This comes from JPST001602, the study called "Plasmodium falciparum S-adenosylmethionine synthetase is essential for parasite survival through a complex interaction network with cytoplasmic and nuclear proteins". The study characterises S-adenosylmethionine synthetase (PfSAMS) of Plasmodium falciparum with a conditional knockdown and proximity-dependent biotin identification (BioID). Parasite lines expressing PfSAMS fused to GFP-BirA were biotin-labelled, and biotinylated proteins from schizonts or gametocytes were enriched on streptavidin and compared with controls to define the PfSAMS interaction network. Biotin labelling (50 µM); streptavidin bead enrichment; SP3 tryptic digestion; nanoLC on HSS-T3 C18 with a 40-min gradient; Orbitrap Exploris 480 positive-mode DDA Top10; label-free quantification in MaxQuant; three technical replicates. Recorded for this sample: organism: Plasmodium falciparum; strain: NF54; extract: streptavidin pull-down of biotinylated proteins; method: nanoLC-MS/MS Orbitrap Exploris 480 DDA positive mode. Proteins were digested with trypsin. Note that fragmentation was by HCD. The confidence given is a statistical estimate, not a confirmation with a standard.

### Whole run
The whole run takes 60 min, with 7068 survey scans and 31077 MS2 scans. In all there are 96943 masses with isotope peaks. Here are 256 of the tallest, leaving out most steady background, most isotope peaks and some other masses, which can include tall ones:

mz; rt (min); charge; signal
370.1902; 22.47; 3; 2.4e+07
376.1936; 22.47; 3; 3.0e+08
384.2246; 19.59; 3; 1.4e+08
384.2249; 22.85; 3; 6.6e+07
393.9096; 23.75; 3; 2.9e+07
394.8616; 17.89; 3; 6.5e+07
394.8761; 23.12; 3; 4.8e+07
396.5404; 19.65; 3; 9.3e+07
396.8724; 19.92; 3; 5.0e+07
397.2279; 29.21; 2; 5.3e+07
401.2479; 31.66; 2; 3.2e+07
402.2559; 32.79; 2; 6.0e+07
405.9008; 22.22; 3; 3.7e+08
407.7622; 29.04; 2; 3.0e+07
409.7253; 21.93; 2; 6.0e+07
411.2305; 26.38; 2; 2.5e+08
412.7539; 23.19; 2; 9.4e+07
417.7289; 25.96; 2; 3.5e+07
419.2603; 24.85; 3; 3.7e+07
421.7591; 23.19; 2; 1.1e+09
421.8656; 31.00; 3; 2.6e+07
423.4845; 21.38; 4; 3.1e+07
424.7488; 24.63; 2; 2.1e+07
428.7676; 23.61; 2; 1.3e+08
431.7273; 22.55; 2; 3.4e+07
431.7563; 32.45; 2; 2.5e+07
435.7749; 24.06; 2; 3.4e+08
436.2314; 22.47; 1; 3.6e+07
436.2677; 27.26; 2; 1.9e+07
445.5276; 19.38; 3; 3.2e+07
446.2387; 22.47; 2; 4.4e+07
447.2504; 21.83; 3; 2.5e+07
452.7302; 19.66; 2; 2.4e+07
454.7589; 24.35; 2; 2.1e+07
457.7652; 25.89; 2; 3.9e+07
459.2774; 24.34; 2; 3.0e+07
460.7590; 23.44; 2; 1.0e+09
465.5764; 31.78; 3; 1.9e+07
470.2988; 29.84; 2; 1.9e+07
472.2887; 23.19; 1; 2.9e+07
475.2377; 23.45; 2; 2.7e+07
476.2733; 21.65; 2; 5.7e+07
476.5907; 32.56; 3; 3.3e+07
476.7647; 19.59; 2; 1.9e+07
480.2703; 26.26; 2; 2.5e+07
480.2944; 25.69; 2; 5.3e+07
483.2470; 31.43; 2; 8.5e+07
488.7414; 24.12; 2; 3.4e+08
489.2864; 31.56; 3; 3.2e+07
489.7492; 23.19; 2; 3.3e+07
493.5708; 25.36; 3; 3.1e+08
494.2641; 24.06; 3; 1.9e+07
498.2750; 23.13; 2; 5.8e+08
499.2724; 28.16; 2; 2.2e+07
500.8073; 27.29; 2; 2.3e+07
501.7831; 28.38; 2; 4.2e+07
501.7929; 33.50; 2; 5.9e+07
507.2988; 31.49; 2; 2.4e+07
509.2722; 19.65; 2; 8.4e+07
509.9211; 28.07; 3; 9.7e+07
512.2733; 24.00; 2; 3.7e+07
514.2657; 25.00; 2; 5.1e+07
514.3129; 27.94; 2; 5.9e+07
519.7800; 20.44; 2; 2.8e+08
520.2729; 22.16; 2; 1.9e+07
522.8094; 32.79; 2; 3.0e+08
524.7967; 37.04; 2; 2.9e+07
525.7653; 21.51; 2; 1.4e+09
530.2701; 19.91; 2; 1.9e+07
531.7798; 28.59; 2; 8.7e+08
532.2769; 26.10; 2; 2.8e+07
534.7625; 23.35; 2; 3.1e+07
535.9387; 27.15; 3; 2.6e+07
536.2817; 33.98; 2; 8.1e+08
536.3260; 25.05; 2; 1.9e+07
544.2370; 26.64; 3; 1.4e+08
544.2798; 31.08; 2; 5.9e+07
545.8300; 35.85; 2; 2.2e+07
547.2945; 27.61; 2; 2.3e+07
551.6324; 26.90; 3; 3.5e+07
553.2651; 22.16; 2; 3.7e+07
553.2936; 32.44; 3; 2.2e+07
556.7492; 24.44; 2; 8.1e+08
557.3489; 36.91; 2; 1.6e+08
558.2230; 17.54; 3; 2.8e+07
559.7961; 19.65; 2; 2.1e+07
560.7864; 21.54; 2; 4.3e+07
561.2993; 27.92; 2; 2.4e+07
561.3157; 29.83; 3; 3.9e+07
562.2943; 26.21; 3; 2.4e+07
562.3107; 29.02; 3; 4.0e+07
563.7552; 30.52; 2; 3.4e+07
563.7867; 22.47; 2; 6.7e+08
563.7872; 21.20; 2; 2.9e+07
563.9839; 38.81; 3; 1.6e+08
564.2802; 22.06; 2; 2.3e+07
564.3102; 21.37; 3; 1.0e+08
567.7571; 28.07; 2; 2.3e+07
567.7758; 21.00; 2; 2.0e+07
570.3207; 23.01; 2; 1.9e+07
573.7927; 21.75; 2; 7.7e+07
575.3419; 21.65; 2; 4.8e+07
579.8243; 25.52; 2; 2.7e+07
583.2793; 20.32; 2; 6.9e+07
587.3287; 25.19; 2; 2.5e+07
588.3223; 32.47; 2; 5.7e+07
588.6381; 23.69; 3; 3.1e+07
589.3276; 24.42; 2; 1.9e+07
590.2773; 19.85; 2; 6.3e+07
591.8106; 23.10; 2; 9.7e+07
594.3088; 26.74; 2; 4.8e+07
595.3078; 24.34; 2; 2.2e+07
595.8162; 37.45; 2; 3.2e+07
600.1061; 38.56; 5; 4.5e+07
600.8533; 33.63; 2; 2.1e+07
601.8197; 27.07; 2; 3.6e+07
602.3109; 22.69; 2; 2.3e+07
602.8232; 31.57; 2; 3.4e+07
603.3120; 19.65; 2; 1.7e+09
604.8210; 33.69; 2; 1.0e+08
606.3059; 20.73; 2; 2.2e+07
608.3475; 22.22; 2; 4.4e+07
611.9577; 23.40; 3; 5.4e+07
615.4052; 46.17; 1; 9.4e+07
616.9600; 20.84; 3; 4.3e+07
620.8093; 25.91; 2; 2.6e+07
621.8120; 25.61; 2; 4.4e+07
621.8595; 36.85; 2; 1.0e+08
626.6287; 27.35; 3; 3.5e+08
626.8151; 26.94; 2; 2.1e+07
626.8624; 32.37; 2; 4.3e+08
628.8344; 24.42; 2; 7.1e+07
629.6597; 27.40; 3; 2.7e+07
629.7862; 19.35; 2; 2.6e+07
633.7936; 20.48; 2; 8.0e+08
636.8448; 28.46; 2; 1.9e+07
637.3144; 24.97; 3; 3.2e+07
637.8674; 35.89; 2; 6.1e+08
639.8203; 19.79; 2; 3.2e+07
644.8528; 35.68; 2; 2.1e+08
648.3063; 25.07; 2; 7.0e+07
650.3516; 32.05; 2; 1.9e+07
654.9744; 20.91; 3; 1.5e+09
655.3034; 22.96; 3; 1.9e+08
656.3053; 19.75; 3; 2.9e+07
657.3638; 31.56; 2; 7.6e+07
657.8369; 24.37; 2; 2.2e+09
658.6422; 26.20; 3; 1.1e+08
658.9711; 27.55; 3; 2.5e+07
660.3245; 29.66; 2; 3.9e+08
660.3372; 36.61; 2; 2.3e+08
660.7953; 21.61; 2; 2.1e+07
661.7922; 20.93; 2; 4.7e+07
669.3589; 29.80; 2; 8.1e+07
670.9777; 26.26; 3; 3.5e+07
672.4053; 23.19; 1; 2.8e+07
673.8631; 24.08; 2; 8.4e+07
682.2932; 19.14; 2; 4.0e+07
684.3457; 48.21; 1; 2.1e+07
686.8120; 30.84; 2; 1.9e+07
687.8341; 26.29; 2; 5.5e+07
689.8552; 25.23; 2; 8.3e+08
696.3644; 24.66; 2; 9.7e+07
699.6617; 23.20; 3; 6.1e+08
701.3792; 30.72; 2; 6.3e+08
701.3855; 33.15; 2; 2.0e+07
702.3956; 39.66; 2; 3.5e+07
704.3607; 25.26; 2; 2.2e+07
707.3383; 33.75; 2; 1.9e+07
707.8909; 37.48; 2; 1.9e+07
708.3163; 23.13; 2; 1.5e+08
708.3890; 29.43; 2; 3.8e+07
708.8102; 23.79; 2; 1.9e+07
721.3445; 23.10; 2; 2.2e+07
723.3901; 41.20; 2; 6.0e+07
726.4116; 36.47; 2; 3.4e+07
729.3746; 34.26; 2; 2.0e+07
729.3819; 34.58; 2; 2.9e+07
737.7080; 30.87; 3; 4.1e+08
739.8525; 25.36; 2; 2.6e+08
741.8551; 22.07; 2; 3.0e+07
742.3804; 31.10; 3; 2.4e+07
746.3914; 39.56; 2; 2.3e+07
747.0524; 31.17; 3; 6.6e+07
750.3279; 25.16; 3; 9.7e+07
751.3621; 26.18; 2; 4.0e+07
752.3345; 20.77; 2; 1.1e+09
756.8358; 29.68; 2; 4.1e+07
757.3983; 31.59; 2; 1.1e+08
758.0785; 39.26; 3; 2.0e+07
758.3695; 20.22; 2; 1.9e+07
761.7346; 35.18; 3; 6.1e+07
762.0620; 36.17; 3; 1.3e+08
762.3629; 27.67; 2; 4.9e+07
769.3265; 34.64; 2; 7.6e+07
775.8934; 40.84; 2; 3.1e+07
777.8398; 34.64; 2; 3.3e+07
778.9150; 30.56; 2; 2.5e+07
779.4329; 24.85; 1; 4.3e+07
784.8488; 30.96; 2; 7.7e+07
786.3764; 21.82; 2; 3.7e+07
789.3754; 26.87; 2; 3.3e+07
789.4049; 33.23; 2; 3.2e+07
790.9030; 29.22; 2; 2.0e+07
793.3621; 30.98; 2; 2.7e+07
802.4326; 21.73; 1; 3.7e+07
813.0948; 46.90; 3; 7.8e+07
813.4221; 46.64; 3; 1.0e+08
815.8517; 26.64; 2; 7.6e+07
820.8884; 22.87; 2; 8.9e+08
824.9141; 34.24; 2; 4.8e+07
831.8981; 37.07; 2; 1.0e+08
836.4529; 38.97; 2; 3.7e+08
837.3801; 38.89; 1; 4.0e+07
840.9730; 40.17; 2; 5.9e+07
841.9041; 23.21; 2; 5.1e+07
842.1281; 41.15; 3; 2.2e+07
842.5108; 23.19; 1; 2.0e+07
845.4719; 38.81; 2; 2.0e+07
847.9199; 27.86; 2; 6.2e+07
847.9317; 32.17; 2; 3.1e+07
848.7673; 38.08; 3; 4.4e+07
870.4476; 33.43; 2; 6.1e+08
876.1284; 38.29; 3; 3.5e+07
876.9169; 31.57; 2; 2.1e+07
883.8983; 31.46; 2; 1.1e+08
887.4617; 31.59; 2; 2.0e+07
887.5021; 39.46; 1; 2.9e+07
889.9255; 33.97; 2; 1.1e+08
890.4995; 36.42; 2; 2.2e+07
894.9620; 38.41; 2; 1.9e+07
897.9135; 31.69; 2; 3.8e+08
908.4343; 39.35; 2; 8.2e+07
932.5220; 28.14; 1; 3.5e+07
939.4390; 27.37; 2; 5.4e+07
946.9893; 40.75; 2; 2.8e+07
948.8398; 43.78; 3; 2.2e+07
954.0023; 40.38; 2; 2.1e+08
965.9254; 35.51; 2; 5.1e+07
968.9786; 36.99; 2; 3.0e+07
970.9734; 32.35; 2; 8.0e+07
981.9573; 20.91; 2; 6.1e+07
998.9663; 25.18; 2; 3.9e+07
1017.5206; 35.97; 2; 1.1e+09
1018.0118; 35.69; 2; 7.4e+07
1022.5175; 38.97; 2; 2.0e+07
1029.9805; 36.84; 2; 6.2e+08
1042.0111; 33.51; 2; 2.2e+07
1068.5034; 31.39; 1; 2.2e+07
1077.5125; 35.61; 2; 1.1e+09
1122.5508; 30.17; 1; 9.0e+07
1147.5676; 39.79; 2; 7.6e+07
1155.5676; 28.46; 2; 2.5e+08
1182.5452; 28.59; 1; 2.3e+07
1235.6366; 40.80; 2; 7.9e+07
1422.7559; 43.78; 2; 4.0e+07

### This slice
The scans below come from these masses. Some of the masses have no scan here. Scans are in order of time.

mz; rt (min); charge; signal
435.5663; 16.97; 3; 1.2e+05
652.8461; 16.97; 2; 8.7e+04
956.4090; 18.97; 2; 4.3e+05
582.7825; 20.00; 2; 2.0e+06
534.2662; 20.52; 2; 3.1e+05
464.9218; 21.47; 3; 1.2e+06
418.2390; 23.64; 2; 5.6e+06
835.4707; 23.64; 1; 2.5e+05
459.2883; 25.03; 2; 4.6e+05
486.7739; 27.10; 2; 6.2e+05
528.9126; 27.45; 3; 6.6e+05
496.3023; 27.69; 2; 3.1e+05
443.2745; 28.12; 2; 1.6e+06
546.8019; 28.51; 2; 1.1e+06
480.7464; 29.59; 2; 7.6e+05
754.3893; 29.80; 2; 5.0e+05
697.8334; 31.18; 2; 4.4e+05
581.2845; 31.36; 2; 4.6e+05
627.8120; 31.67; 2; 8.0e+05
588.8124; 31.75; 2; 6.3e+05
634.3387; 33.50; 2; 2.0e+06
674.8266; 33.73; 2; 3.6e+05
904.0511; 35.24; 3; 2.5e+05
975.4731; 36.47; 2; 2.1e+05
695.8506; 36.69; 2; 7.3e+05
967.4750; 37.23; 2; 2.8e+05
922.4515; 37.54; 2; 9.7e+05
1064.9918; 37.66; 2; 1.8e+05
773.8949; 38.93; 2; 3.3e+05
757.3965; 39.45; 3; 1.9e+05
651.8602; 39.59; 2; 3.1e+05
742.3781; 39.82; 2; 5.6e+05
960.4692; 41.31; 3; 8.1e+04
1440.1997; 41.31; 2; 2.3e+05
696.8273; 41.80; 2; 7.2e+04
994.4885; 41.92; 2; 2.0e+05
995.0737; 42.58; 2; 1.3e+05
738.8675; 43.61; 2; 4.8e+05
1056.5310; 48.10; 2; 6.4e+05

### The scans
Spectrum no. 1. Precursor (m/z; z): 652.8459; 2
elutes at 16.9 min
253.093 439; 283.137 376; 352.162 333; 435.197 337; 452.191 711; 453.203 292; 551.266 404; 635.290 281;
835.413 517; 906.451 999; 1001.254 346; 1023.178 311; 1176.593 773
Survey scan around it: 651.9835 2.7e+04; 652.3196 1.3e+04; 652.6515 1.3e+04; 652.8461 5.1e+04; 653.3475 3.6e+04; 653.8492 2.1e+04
Peak assignments:
ion	m/z
y8	906.451
y11	1176.593
y7	835.413
b3-NH3	283.137
Top hit: KGNVATEISTER
Match confidence: 90%

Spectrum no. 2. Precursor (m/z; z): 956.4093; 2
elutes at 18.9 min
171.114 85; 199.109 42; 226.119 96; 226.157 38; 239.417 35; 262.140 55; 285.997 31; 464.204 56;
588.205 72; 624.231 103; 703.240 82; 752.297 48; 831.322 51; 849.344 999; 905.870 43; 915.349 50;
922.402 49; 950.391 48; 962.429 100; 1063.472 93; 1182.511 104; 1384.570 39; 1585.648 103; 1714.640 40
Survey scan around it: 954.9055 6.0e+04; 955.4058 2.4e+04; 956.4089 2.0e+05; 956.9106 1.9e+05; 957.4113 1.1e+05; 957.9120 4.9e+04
Peak assignments:
ion	m/z
y7	849.344
y10	1182.511
y5	624.231
y14	1585.648
y8	962.429
int. PQ	226.119
b10	1063.472
a2	171.114
int. PQC[+57.0215]SDD	703.240
int. PQC[+57.0215]SD	588.205
y4	464.204
y2	262.140
b9	950.391
y6	752.297
b2	199.109
y12	1384.570
Top hit: TPQSNSDGYIPQC[+57.0215]SDDK
Match confidence: 99%

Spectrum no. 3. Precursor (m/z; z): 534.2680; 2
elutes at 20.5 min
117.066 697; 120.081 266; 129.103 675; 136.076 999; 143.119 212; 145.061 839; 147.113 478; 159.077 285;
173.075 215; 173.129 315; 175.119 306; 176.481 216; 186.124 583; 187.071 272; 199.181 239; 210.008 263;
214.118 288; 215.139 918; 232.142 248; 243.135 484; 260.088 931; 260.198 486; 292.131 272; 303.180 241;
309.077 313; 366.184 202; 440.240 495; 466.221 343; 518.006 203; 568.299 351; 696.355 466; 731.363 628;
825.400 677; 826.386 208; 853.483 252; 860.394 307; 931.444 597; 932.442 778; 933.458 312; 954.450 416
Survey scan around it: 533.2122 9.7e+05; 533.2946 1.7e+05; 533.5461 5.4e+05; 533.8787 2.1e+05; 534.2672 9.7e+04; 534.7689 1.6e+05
Peak assignments:
ion	m/z
imm Y	136.076
a2	215.139
y7	825.400
y1-H2O	129.103
y2	260.198
b2	243.135
y1	147.113
y6	696.355
y8	954.450
Top hit: IEEYTGDLK
Match confidence: 90%

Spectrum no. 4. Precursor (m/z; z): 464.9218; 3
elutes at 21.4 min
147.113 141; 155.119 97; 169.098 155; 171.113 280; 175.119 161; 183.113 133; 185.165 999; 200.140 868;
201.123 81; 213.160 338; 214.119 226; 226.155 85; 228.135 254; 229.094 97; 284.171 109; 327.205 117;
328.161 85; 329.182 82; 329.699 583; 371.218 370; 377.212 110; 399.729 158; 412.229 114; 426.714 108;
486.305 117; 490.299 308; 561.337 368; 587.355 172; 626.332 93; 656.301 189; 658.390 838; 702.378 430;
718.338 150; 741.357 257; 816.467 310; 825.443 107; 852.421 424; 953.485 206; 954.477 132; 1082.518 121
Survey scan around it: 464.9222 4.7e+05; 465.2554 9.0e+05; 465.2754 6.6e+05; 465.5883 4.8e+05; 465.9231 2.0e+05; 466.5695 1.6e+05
Peak assignments:
ion	m/z
a2	185.165
y7	852.421
b2	213.160
y5	656.301
y1	147.113
b3	327.205
y2	284.171
y7++	426.714
int. NIT	329.182
Top hit: IVNITPVNEEHK
Match confidence: 99%
Probably mixed in: IGTPALTTR (2+, m/z 465.27): b2 171.113, y1 175.119, y3 377.212, y4 490.299, y5 561.337, y6 658.390

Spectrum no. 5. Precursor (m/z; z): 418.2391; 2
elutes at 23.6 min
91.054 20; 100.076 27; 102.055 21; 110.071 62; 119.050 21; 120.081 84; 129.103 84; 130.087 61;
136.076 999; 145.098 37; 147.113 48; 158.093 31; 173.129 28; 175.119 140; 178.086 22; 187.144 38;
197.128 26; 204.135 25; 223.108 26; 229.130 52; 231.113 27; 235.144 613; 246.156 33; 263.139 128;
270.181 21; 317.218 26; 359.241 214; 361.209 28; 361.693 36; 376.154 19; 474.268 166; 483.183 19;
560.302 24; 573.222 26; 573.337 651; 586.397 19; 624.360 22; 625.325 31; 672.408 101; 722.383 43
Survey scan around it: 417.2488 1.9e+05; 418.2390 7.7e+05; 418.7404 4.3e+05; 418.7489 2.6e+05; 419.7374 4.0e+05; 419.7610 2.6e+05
Peak assignments:
ion	m/z
imm Y	136.076
y5	573.337
a2	235.144
y3	359.241
y4	474.268
y1	175.119
b2	263.139
y6	672.408
y2-NH3	229.130
y2	246.156
y1-NH3	158.093
Top hit: YVVDIAR
Match confidence: 99%

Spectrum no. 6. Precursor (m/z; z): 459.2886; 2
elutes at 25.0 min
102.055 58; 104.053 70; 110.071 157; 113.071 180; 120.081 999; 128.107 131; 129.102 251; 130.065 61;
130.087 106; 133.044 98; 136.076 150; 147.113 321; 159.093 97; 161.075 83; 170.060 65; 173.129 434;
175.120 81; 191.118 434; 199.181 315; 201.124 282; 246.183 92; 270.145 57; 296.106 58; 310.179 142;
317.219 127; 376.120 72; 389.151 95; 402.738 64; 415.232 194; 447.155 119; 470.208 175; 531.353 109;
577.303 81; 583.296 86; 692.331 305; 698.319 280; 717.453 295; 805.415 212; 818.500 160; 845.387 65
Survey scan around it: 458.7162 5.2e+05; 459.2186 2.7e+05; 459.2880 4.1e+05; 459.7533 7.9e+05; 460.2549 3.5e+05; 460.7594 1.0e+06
Peak assignments:
ion	m/z
a2	173.129
y1	147.113
y7	717.453
b2	201.124
y1-H2O	129.102
y8	818.500
y3	317.219
y5	531.353
y1-NH3	130.087
b3-H2O	270.145
Top hit: VTSVTIGIK
Match confidence: 99%

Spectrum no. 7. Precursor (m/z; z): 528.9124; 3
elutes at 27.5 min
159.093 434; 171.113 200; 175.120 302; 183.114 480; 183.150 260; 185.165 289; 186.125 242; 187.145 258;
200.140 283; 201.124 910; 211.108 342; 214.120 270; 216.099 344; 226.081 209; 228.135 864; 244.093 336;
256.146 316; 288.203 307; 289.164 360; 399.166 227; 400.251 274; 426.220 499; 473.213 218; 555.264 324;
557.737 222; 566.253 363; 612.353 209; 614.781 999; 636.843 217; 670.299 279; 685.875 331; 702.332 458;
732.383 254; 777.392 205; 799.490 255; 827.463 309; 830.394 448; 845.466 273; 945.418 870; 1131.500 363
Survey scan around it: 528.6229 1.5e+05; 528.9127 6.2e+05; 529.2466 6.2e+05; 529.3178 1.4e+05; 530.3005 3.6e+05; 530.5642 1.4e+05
Peak assignments:
ion	m/z
y9++	614.781
y7	945.418
b2	228.135
y3	426.220
y5	702.332
y6	830.394
imm W	159.093
y8++	566.253
y8	1131.500
y2	289.164
int. NE-CO	216.099
b2-NH3	211.108
int. NE	244.093
y4	555.264
y1	175.120
a2	200.140
y10-H2O++	670.299
int. PWD	399.166
y8-NH3++	557.737
y7++	473.213
int. NE-H2O	226.081
Top hit: LNEPWDQFEHNR
Match confidence: 99%

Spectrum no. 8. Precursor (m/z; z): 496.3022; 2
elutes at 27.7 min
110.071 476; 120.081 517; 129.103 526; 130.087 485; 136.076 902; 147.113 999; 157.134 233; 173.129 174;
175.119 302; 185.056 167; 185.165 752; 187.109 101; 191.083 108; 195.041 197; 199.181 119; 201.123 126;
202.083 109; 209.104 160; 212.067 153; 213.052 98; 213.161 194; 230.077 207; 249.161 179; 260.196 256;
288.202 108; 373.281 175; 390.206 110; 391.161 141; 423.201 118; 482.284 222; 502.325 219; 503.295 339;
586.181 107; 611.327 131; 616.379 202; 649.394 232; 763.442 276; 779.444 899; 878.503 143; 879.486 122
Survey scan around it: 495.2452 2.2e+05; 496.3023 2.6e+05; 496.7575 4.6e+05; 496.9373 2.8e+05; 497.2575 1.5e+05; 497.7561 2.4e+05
Peak assignments:
ion	m/z
imm Y	136.076
y6	779.444
a2	185.165
y4	503.295
y1	175.119
y5	616.379
b2	213.161
y7	878.503
y2	288.202
Top hit: LVYINTIR
Match confidence: 99%

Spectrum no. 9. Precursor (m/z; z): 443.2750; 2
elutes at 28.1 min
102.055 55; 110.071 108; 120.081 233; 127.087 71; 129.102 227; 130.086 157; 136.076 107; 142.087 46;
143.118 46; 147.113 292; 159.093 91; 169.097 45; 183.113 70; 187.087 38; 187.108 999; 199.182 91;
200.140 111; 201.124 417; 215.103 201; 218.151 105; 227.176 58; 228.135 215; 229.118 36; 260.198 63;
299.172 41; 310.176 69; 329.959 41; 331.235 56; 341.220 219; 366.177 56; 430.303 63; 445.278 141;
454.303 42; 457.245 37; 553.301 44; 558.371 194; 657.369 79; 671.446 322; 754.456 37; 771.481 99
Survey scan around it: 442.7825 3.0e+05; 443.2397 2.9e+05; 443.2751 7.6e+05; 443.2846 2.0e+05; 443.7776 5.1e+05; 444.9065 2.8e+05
Peak assignments:
ion	m/z
a2	187.108
y2-NH3	201.124
y6	671.446
y1	147.113
y1-H2O	129.102
int. IIN	341.220
int. IN	228.135
b2	215.103
y1-NH3	130.086
y4	445.278
y2-H2O	200.140
y2	218.151
int. II-CO	199.182
b3-H2O	310.176
int. II	227.176
y3	331.235
int. IINI	454.303
int. NIA	299.172
Top hit: DVIINIAK
Match confidence: 95%

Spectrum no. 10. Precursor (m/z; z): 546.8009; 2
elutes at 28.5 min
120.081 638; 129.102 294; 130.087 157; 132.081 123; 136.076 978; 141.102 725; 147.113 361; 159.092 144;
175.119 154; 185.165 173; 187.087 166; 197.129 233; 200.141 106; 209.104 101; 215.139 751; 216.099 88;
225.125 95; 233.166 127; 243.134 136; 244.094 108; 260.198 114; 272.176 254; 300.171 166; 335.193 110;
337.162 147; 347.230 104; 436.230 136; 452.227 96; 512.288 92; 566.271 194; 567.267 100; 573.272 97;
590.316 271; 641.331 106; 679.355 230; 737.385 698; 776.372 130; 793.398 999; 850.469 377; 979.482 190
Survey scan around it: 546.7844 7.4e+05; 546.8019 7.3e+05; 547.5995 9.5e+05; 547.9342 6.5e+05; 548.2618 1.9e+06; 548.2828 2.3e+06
Peak assignments:
ion	m/z
a2	215.139
y6	737.385
imm F	120.081
y7	850.469
y1	147.113
y1-H2O	129.102
y5	590.316
y1-NH3	130.087
b2	243.134
y2	260.198
y3	347.230
b2-H2O	225.125
Top hit: EIIFNESIK
Match confidence: 99%
Probably mixed in: LWNLNNYR (2+, m/z 546.78): y1 175.119, b2 300.171, y3 452.227, y4 566.271, y5 679.355, y6 793.398, y7 979.482

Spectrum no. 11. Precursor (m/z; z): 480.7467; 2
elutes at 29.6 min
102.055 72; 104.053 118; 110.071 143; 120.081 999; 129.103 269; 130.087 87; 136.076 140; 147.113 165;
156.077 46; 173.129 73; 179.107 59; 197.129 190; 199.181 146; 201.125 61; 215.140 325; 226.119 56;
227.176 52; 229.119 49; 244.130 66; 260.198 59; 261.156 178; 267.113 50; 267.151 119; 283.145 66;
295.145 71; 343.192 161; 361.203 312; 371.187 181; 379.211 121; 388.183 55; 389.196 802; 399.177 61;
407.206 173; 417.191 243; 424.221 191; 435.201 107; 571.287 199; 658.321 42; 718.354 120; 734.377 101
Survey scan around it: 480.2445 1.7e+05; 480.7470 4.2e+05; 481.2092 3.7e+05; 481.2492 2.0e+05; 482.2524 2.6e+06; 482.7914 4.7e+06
Peak assignments:
ion	m/z
imm F	120.081
a2	215.140
y1-H2O	129.103
y4	571.287
y3	424.221
y2	261.156
y1	147.113
imm Y	136.076
y5	718.354
y1-NH3	130.087
a1	102.055
y2-NH3	244.130
Top hit: ELFFYNK
Match confidence: 98%

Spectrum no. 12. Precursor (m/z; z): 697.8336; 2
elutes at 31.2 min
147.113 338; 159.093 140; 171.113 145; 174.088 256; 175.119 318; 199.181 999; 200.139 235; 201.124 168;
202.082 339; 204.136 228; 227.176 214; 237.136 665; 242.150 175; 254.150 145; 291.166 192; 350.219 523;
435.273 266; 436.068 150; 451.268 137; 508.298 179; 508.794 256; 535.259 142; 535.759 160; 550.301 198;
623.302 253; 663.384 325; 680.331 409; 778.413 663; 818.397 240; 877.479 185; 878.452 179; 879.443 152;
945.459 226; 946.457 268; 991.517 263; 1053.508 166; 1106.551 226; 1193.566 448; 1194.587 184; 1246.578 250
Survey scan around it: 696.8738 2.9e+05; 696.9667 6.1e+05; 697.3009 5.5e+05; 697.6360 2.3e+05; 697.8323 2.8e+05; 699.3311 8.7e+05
Peak assignments:
ion	m/z
y6	778.413
b2	202.082
y5	663.384
y1	175.119
y3	435.273
y8	991.517
a2	174.088
y9	1106.551
y4	550.301
y7	877.479
Top hit: NSSDNVDLDFIR
Match confidence: 99%

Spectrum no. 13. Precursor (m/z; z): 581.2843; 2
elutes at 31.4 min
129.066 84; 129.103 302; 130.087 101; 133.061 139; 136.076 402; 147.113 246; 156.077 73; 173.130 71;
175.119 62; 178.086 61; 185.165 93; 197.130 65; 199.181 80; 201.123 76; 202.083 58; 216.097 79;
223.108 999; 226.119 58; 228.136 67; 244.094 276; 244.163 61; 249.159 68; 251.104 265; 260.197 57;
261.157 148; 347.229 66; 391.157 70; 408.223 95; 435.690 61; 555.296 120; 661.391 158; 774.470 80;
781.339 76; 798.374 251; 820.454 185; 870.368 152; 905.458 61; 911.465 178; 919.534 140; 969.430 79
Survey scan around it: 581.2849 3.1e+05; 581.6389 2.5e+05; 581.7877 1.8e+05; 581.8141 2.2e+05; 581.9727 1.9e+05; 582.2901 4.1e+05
Peak assignments:
ion	m/z
a2	223.108
imm Y	136.076
y1-H2O	129.103
int. NE	244.094
b2	251.104
y6	798.374
y1	147.113
y7	911.465
y2	261.157
y4	555.296
y1-NH3	130.087
y3	408.223
int. NE-CO	216.097
int. IN	228.136
Top hit: SYINEFFNK
Match confidence: 99%

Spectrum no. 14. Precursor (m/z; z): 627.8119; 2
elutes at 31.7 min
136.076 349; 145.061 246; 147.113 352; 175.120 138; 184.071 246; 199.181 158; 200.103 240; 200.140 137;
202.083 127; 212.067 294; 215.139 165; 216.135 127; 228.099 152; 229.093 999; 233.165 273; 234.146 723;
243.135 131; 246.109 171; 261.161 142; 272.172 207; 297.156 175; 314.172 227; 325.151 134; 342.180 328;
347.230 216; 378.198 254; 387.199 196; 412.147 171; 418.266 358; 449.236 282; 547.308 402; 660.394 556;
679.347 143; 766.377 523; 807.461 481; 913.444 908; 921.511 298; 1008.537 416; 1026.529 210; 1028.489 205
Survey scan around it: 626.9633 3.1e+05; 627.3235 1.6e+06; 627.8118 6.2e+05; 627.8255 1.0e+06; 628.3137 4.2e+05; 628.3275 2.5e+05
Peak assignments:
ion	m/z
b2	229.093
y9	913.444
y2	234.146
y8	766.377
y1	147.113
b3	342.180
b2-NH3	212.067
y5	449.236
int. IF-CO	233.165
y4	378.198
int. SG	145.061
y10	1026.529
y7	679.347
int. IF	261.161
b3-NH3	325.151
y2-H2O	216.135
Top hit: NNIFSMVASGSK
Match confidence: 99%

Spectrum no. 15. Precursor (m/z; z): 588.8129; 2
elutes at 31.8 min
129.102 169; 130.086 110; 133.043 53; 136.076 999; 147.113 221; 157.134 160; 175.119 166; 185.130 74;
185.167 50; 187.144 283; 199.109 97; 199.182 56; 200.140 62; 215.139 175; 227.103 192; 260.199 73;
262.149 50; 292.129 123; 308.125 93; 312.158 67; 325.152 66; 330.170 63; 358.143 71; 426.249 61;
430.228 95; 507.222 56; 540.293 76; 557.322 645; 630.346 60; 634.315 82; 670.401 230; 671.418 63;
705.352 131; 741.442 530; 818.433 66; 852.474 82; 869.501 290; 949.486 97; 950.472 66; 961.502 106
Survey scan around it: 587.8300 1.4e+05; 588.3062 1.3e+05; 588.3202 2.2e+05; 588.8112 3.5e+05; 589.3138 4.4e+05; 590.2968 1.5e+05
Peak assignments:
ion	m/z
imm Y	136.076
y4	557.322
y6	741.442
y7	869.501
y5	670.401
y1	175.119
int. AL-CO	157.134
int. YQ	292.129
b3	308.125
y7-NH3	852.474
y4-NH3	540.293
int. AL	185.130
b5	507.222
Top hit: SGYQALPWVR
Match confidence: 99%

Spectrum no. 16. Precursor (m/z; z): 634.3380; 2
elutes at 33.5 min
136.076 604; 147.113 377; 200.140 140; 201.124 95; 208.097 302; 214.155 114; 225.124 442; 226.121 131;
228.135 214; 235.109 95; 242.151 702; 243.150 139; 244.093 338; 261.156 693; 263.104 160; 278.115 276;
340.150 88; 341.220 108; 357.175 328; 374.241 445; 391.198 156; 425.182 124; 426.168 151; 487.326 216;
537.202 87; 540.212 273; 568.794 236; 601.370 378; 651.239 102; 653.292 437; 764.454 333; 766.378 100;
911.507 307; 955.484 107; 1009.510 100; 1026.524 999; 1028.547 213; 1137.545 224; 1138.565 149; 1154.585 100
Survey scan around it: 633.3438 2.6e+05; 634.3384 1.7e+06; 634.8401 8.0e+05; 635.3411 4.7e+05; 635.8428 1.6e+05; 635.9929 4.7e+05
Peak assignments:
ion	m/z
y8	1026.524
b2	242.151
y2	261.156
imm Y	136.076
y3	374.241
b2-NH3	225.124
y5	601.370
y1	147.113
int. QD	244.093
b3	357.175
y7	911.507
int. YN	278.115
int. DFYN	540.212
y9-H2O++	568.794
y4	487.326
int. NL	228.135
int. DF	263.104
int. YNL	391.198
int. DFY	426.168
int. NL-CO	200.140
int. FYN	425.182
a2	214.155
int. NLL	341.220
y8-NH3	1009.510
y9	1154.585
int. DF-CO	235.109
b3-NH3	340.150
Top hit: LQDFYNLLNK
Match confidence: 99%

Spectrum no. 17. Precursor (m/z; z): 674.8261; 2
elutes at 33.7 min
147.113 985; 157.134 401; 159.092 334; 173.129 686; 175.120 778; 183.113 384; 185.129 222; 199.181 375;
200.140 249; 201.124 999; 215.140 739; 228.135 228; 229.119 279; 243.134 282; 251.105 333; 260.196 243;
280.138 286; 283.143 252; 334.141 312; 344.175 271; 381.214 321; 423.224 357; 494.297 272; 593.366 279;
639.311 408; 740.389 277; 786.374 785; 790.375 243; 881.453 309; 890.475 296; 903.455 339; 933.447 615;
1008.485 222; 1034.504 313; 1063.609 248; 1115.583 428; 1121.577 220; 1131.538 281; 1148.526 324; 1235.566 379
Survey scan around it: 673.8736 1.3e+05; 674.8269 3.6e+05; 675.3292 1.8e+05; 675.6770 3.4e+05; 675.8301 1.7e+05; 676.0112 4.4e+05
Peak assignments:
ion	m/z
b2	201.124
y1	147.113
y6	786.374
a2	173.129
y7	933.447
y5	639.311
b2-H2O	183.113
y10	1235.566
y3	423.224
y9	1148.526
Top hit: ISNTFFTDFEK
Match confidence: 99%

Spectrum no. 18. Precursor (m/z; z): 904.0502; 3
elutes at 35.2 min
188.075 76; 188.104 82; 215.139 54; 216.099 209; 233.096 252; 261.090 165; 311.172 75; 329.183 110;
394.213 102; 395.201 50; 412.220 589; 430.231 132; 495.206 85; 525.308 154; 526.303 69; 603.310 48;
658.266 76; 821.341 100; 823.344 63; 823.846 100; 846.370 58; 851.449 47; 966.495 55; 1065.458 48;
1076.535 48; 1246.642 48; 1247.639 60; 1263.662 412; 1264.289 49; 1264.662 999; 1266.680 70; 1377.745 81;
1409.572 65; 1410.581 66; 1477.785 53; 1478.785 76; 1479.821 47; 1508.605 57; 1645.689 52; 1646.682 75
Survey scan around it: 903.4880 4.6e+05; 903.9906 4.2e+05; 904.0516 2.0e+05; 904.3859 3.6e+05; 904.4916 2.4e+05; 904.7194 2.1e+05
Peak assignments:
ion	m/z
a2	233.096
b2	261.090
y6	821.341
b14++ M+1	823.846
y4	495.206
y5	658.266
b14 M+1	1646.682
y11 M+1	1410.581
y11	1409.572
b14++	823.344
y12	1508.605
b14	1645.689
b9	1065.458
Top hit: MEEDTNVFVHVDNDMLYYC[+57.0215]GMK
Match confidence: 90%
Probably mixed in: NTLTIPSIDNTYINVK (2+, m/z 903.49): b2 216.099, b3 329.183, b4 430.231, y8 966.495, y11 1263.662, y13 1477.785

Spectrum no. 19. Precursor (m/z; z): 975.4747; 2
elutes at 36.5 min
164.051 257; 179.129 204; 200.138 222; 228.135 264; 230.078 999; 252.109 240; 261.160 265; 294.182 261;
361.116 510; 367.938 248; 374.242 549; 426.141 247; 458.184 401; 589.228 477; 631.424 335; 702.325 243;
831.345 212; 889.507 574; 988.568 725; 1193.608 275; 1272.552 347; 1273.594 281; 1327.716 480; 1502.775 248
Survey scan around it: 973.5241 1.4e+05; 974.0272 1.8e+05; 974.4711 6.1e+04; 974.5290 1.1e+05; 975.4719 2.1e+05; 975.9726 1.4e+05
Peak assignments:
ion	m/z
b2	230.078
y9	988.568
y8	889.507
y3	374.242
b3	361.116
Top hit: DNMMENNLVTDSVINIK
Match confidence: 90%

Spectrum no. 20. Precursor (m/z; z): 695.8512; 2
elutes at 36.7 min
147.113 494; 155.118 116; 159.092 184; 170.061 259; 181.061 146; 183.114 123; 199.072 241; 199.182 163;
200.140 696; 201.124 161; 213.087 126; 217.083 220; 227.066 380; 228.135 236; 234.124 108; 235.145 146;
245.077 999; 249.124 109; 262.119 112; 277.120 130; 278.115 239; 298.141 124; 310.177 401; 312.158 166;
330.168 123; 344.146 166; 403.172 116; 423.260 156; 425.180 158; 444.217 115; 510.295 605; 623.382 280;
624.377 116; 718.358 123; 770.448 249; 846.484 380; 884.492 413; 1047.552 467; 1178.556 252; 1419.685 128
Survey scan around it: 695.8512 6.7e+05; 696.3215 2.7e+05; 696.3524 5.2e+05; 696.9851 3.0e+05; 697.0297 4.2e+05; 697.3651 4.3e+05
Peak assignments:
ion	m/z
b2	245.077
y4	510.295
y1	147.113
y8	1047.552
y7	884.492
y2	310.177
b2-H2O	227.066
y5	623.382
y6	770.448
int. YN	278.115
a2	217.083
b3	344.146
int. IS	201.124
int. YNF	425.180
y3	423.260
int. IS-H2O	183.114
int. NF	262.119
int. NF-CO	234.124
Top hit: EDVYNFISLYK
Match confidence: 99%

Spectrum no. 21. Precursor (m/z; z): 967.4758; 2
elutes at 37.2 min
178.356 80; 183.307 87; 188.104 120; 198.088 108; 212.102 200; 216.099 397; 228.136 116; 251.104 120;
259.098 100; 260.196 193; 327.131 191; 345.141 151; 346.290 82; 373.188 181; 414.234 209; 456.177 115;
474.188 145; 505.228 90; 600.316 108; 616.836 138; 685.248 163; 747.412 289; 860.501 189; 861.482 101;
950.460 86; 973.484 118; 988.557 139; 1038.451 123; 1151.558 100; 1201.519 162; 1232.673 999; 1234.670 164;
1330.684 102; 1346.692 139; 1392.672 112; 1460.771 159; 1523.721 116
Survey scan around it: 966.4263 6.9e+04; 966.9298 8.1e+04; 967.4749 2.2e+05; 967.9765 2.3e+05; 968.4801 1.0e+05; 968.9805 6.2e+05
Peak assignments:
ion	m/z
y10	1232.673
b2	216.099
y6	747.412
int. NP	212.102
y2	260.196
b3-H2O	327.131
y7	860.501
int. PFQ	373.188
b6-NH3	685.248
y12	1460.771
b3	345.141
b4	474.188
y8	988.557
y11	1346.692
y10++	616.836
a2	188.104
int. IN	228.136
b4-H2O	456.177
b2-H2O	198.088
int. PFQIN	600.316
Top hit: NTEENNPFQINMEIIK
Match confidence: 99%

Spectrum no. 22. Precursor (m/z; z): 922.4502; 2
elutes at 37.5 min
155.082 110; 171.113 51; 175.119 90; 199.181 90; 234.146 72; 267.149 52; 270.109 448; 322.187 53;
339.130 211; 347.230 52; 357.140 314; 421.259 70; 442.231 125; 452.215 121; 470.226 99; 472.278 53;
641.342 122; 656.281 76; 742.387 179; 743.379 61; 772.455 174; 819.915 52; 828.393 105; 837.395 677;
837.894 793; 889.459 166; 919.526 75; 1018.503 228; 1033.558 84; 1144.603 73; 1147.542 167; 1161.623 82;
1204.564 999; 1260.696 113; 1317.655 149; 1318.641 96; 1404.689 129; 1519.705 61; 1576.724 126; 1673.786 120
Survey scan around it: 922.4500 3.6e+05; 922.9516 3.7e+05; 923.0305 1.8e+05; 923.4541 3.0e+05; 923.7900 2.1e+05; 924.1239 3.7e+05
Peak assignments:
ion	m/z
y10	1204.564
y15++ M+1	837.894
y15++	837.395
int. PGD	270.109
int. PGDS	357.140
y8	1018.503
y6	742.387
y9	1147.542
y7	889.459
y11	1317.655
y12	1404.689
y14	1576.724
y5	641.342
y15	1673.786
int. PG	155.082
y15-H2O++	828.393
int. PGDSI	470.226
y1	175.119
y3	421.259
y13	1519.705
y2	322.187
b2	171.113
Top hit: AVPGDSIGEEFTGYVFR
Match confidence: 99%

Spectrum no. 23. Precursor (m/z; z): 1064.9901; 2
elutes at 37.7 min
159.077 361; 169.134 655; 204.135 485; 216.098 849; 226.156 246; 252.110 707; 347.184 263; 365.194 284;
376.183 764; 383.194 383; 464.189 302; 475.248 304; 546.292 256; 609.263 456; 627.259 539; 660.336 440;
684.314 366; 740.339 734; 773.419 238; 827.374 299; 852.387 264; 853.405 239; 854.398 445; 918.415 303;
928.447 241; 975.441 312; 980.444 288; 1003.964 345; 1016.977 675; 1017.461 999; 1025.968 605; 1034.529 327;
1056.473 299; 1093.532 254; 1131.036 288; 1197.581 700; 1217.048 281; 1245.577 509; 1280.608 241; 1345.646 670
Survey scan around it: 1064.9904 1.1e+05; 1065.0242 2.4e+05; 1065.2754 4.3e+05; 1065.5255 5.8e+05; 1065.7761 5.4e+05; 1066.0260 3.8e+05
Peak assignments:
ion	m/z
b2	216.098
y4	376.183
y11	1197.581
y2	204.135
y7	660.336
y10	1034.529
y5	475.248
p-NH3++	1056.473
y6	546.292
y8	773.419
Top hit: TNLDC[+57.0215]DNVYNFLNAVGDGK
Match confidence: 99%

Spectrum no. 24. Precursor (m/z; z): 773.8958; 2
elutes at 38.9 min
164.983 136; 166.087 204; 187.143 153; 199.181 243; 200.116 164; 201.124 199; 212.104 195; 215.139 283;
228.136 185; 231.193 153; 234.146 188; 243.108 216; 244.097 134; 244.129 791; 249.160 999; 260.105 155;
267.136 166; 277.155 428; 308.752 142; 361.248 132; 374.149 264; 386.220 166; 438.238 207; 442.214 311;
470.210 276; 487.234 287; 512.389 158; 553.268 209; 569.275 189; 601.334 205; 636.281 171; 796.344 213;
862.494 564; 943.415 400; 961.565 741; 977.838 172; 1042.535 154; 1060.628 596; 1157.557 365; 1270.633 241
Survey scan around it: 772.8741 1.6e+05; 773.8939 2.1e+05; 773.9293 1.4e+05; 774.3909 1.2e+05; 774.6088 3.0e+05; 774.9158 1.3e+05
Peak assignments:
ion	m/z
a2	249.160
b2	277.155
y8	943.415
y10	1157.557
y11	1270.633
y7	796.344
y5	553.268
y4	438.238
Top hit: YILTLFNEDGSFK
Match confidence: 99%

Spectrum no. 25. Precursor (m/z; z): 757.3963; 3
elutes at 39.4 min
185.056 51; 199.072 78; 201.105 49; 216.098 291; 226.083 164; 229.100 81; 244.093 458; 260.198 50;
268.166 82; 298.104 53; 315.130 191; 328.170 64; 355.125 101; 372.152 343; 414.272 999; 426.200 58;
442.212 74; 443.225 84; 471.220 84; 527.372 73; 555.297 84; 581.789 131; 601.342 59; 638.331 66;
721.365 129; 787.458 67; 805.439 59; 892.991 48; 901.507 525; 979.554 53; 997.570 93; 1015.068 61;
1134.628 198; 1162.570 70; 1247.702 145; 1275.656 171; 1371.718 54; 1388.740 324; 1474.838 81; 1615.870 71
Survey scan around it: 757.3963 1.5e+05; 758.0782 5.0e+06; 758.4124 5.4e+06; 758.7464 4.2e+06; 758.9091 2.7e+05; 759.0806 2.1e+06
Peak assignments: no ion series assigned
Top hit: no peptide assigned
Seems to contain ions of: NEAGVPMVNLLHNENIIPGIK (3+, m/z 758.08): b2 244.093, y2 260.198, b3 315.130, b4 372.152, y4 414.272, b5 471.220, y9 997.570, y10 1134.628, b12 1275.656, y13 1474.838

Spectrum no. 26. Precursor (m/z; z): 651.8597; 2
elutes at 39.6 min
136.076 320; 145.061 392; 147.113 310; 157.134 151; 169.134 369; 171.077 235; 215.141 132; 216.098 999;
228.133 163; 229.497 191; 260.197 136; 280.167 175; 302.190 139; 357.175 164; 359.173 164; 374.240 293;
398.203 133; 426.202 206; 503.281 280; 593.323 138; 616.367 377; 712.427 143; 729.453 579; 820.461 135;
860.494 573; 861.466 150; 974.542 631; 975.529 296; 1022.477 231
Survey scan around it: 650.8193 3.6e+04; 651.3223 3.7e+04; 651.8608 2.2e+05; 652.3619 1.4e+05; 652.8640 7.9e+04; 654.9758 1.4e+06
Peak assignments:
ion	m/z
b3	216.098
y8	974.542
y6	729.453
y7	860.494
b2	145.061
y5	616.367
y1	147.113
y3	374.240
y4	503.281
b5-NH3	426.202
int. LNM	359.173
int. LEN	357.175
int. LN	228.133
y6-NH3	712.427
y2	260.197
Top hit: SGALNMLLENLK
Match confidence: 99%

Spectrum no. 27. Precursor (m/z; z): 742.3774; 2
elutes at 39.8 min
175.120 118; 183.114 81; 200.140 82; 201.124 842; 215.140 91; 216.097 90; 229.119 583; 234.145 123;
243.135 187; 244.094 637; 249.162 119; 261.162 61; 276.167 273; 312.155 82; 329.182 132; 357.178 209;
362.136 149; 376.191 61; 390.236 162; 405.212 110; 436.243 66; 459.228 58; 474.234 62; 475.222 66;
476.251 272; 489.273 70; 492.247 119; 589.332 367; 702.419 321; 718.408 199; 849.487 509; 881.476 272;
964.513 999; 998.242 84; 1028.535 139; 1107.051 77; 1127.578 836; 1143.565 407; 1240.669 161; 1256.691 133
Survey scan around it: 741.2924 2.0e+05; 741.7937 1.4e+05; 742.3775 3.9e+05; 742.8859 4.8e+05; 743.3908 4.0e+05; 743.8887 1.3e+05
Peak assignments:
ion	m/z
y8	964.513
y9	1127.578
b3	244.094
y7	849.487
y5	589.332
y6	702.419
y2	276.167
y4	476.251
b4	357.178
int. EL	243.135
y10	1240.669
a4	329.182
y1	175.120
y3	405.212
int. EL-CO	215.140
a3	216.097
int. DFLL	489.273
int. FL	261.162
int. DFL	376.191
Top hit: GGELYDFLLAETR
Match confidence: 99%

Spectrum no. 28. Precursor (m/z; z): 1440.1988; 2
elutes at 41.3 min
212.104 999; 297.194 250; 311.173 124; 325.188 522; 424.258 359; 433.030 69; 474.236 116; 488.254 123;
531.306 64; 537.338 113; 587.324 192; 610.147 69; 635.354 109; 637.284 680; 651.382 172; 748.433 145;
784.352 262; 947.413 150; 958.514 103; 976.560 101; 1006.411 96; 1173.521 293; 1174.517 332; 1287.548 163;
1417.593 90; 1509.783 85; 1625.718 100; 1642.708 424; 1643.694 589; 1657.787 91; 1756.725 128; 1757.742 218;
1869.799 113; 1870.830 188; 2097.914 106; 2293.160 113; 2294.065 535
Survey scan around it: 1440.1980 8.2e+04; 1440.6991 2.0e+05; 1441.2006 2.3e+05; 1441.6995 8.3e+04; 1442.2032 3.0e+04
Peak assignments:
ion	m/z
y5	637.284
int. PNI	325.188
y13	1642.708
int. NIPV	424.258
y9 M+1	1174.517
y9	1173.521
y6	784.352
y14 M+1	1757.742
b5	587.324
int. PVNLLN	651.382
y10	1287.548
y7	947.413
y14	1756.725
int. PVN	311.173
int. YPNI	488.254
b4	474.236
y15	1869.799
int. PVNLL	537.338
int. PNIPVN	635.354
Top hit: VYPNIPVNLLNPEENPEYFPDYDK
Match confidence: 90%

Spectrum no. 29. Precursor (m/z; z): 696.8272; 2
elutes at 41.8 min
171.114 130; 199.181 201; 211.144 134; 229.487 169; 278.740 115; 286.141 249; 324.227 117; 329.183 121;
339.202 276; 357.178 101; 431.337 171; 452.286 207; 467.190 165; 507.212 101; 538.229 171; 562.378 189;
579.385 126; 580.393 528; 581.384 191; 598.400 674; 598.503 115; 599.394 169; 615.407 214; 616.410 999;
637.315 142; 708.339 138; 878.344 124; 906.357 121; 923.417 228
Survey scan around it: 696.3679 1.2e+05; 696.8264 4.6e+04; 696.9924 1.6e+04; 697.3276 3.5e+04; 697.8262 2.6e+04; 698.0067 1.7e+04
Peak assignments: no ion series assigned
Top hit: unidentified

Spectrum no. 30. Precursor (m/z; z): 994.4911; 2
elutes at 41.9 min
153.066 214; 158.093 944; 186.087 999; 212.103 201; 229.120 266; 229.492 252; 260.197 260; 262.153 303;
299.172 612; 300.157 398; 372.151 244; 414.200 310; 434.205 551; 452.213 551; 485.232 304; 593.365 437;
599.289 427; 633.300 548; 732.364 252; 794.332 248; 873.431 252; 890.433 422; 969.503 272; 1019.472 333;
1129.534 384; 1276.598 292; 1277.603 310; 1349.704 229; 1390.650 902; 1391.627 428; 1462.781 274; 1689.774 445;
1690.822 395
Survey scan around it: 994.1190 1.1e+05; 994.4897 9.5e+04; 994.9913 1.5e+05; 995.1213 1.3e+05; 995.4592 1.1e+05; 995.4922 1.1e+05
Peak assignments:
ion	m/z
b2	186.087
a2	158.093
y11	1390.650
b3	299.172
y14	1689.774
y5	593.365
int. AID	300.157
y9	1129.534
b9	1019.472
y10 M+1	1277.603
b4	414.200
b5	485.232
y10	1276.598
y8	969.503
int. ID	229.120
y2	260.197
Top hit: NAIDALNFC[+57.0215]NFDGYILK
Match confidence: 99%

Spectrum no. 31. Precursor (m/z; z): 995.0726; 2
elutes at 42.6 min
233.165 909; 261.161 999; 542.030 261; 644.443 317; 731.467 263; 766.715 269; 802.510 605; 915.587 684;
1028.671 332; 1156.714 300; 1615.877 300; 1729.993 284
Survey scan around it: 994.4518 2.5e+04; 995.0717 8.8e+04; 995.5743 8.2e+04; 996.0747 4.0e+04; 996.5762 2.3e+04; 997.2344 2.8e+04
Peak assignments:
ion	m/z
b2	261.161
a2	233.165
y9	915.587
y8	802.510
y10	1028.671
y6	644.443
y11	1156.714
y15	1615.877
y7	731.467
Top hit: FILSEENQIIASGLILTK
Match confidence: 90%

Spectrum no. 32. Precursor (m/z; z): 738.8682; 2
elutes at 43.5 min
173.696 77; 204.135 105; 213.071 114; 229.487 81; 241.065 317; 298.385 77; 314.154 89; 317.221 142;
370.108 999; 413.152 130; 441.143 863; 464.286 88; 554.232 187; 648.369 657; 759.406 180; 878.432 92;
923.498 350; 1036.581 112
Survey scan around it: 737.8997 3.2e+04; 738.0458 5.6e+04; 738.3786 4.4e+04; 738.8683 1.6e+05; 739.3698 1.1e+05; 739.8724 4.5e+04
Peak assignments:
ion	m/z
b3	370.108
b4	441.143
y6	648.369
y8	923.498
b2	241.065
b5	554.232
y7-NH3	759.406
y3	317.221
a4	413.152
a2	213.071
y9	1036.581
y2	204.135
y4	464.286
Top hit: C[+39.9949]PEALFQPSFLGK
Match confidence: 75%

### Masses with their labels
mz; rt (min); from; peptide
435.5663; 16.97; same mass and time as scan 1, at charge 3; KGNVATEISTER
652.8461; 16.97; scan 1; KGNVATEISTER
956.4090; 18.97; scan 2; TPQSNSDGYIPQC[+57.0215]SDDK
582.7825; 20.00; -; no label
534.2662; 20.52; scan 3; IEEYTGDLK
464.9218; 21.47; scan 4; IVNITPVNEEHK
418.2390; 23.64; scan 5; YVVDIAR
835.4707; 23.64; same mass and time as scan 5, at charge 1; YVVDIAR
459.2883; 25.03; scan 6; VTSVTIGIK
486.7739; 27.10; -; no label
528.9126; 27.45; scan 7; LNEPWDQFEHNR
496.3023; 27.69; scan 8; LVYINTIR
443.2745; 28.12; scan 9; DVIINIAK
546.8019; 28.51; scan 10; EIIFNESIK
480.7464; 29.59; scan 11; ELFFYNK
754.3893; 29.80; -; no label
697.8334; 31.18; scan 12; NSSDNVDLDFIR
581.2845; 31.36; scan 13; SYINEFFNK
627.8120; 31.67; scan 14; NNIFSMVASGSK
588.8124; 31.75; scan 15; SGYQALPWVR
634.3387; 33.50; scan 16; LQDFYNLLNK
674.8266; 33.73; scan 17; ISNTFFTDFEK
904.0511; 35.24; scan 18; MEEDTNVFVHVDNDMLYYC[+57.0215]GMK
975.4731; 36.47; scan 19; DNMMENNLVTDSVINIK
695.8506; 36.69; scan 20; EDVYNFISLYK
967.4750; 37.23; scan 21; NTEENNPFQINMEIIK
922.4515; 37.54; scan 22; AVPGDSIGEEFTGYVFR
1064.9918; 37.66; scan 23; TNLDC[+57.0215]DNVYNFLNAVGDGK
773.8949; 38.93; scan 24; YILTLFNEDGSFK
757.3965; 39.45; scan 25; no label
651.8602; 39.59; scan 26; SGALNMLLENLK
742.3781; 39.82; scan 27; GGELYDFLLAETR
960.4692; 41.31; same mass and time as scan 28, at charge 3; VYPNIPVNLLNPEENPEYFPDYDK
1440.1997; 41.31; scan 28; VYPNIPVNLLNPEENPEYFPDYDK
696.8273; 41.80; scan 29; no label
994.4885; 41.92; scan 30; NAIDALNFC[+57.0215]NFDGYILK
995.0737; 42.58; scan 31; FILSEENQIIASGLILTK
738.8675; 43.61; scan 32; C[+39.9949]PEALFQPSFLGK (uncertain)
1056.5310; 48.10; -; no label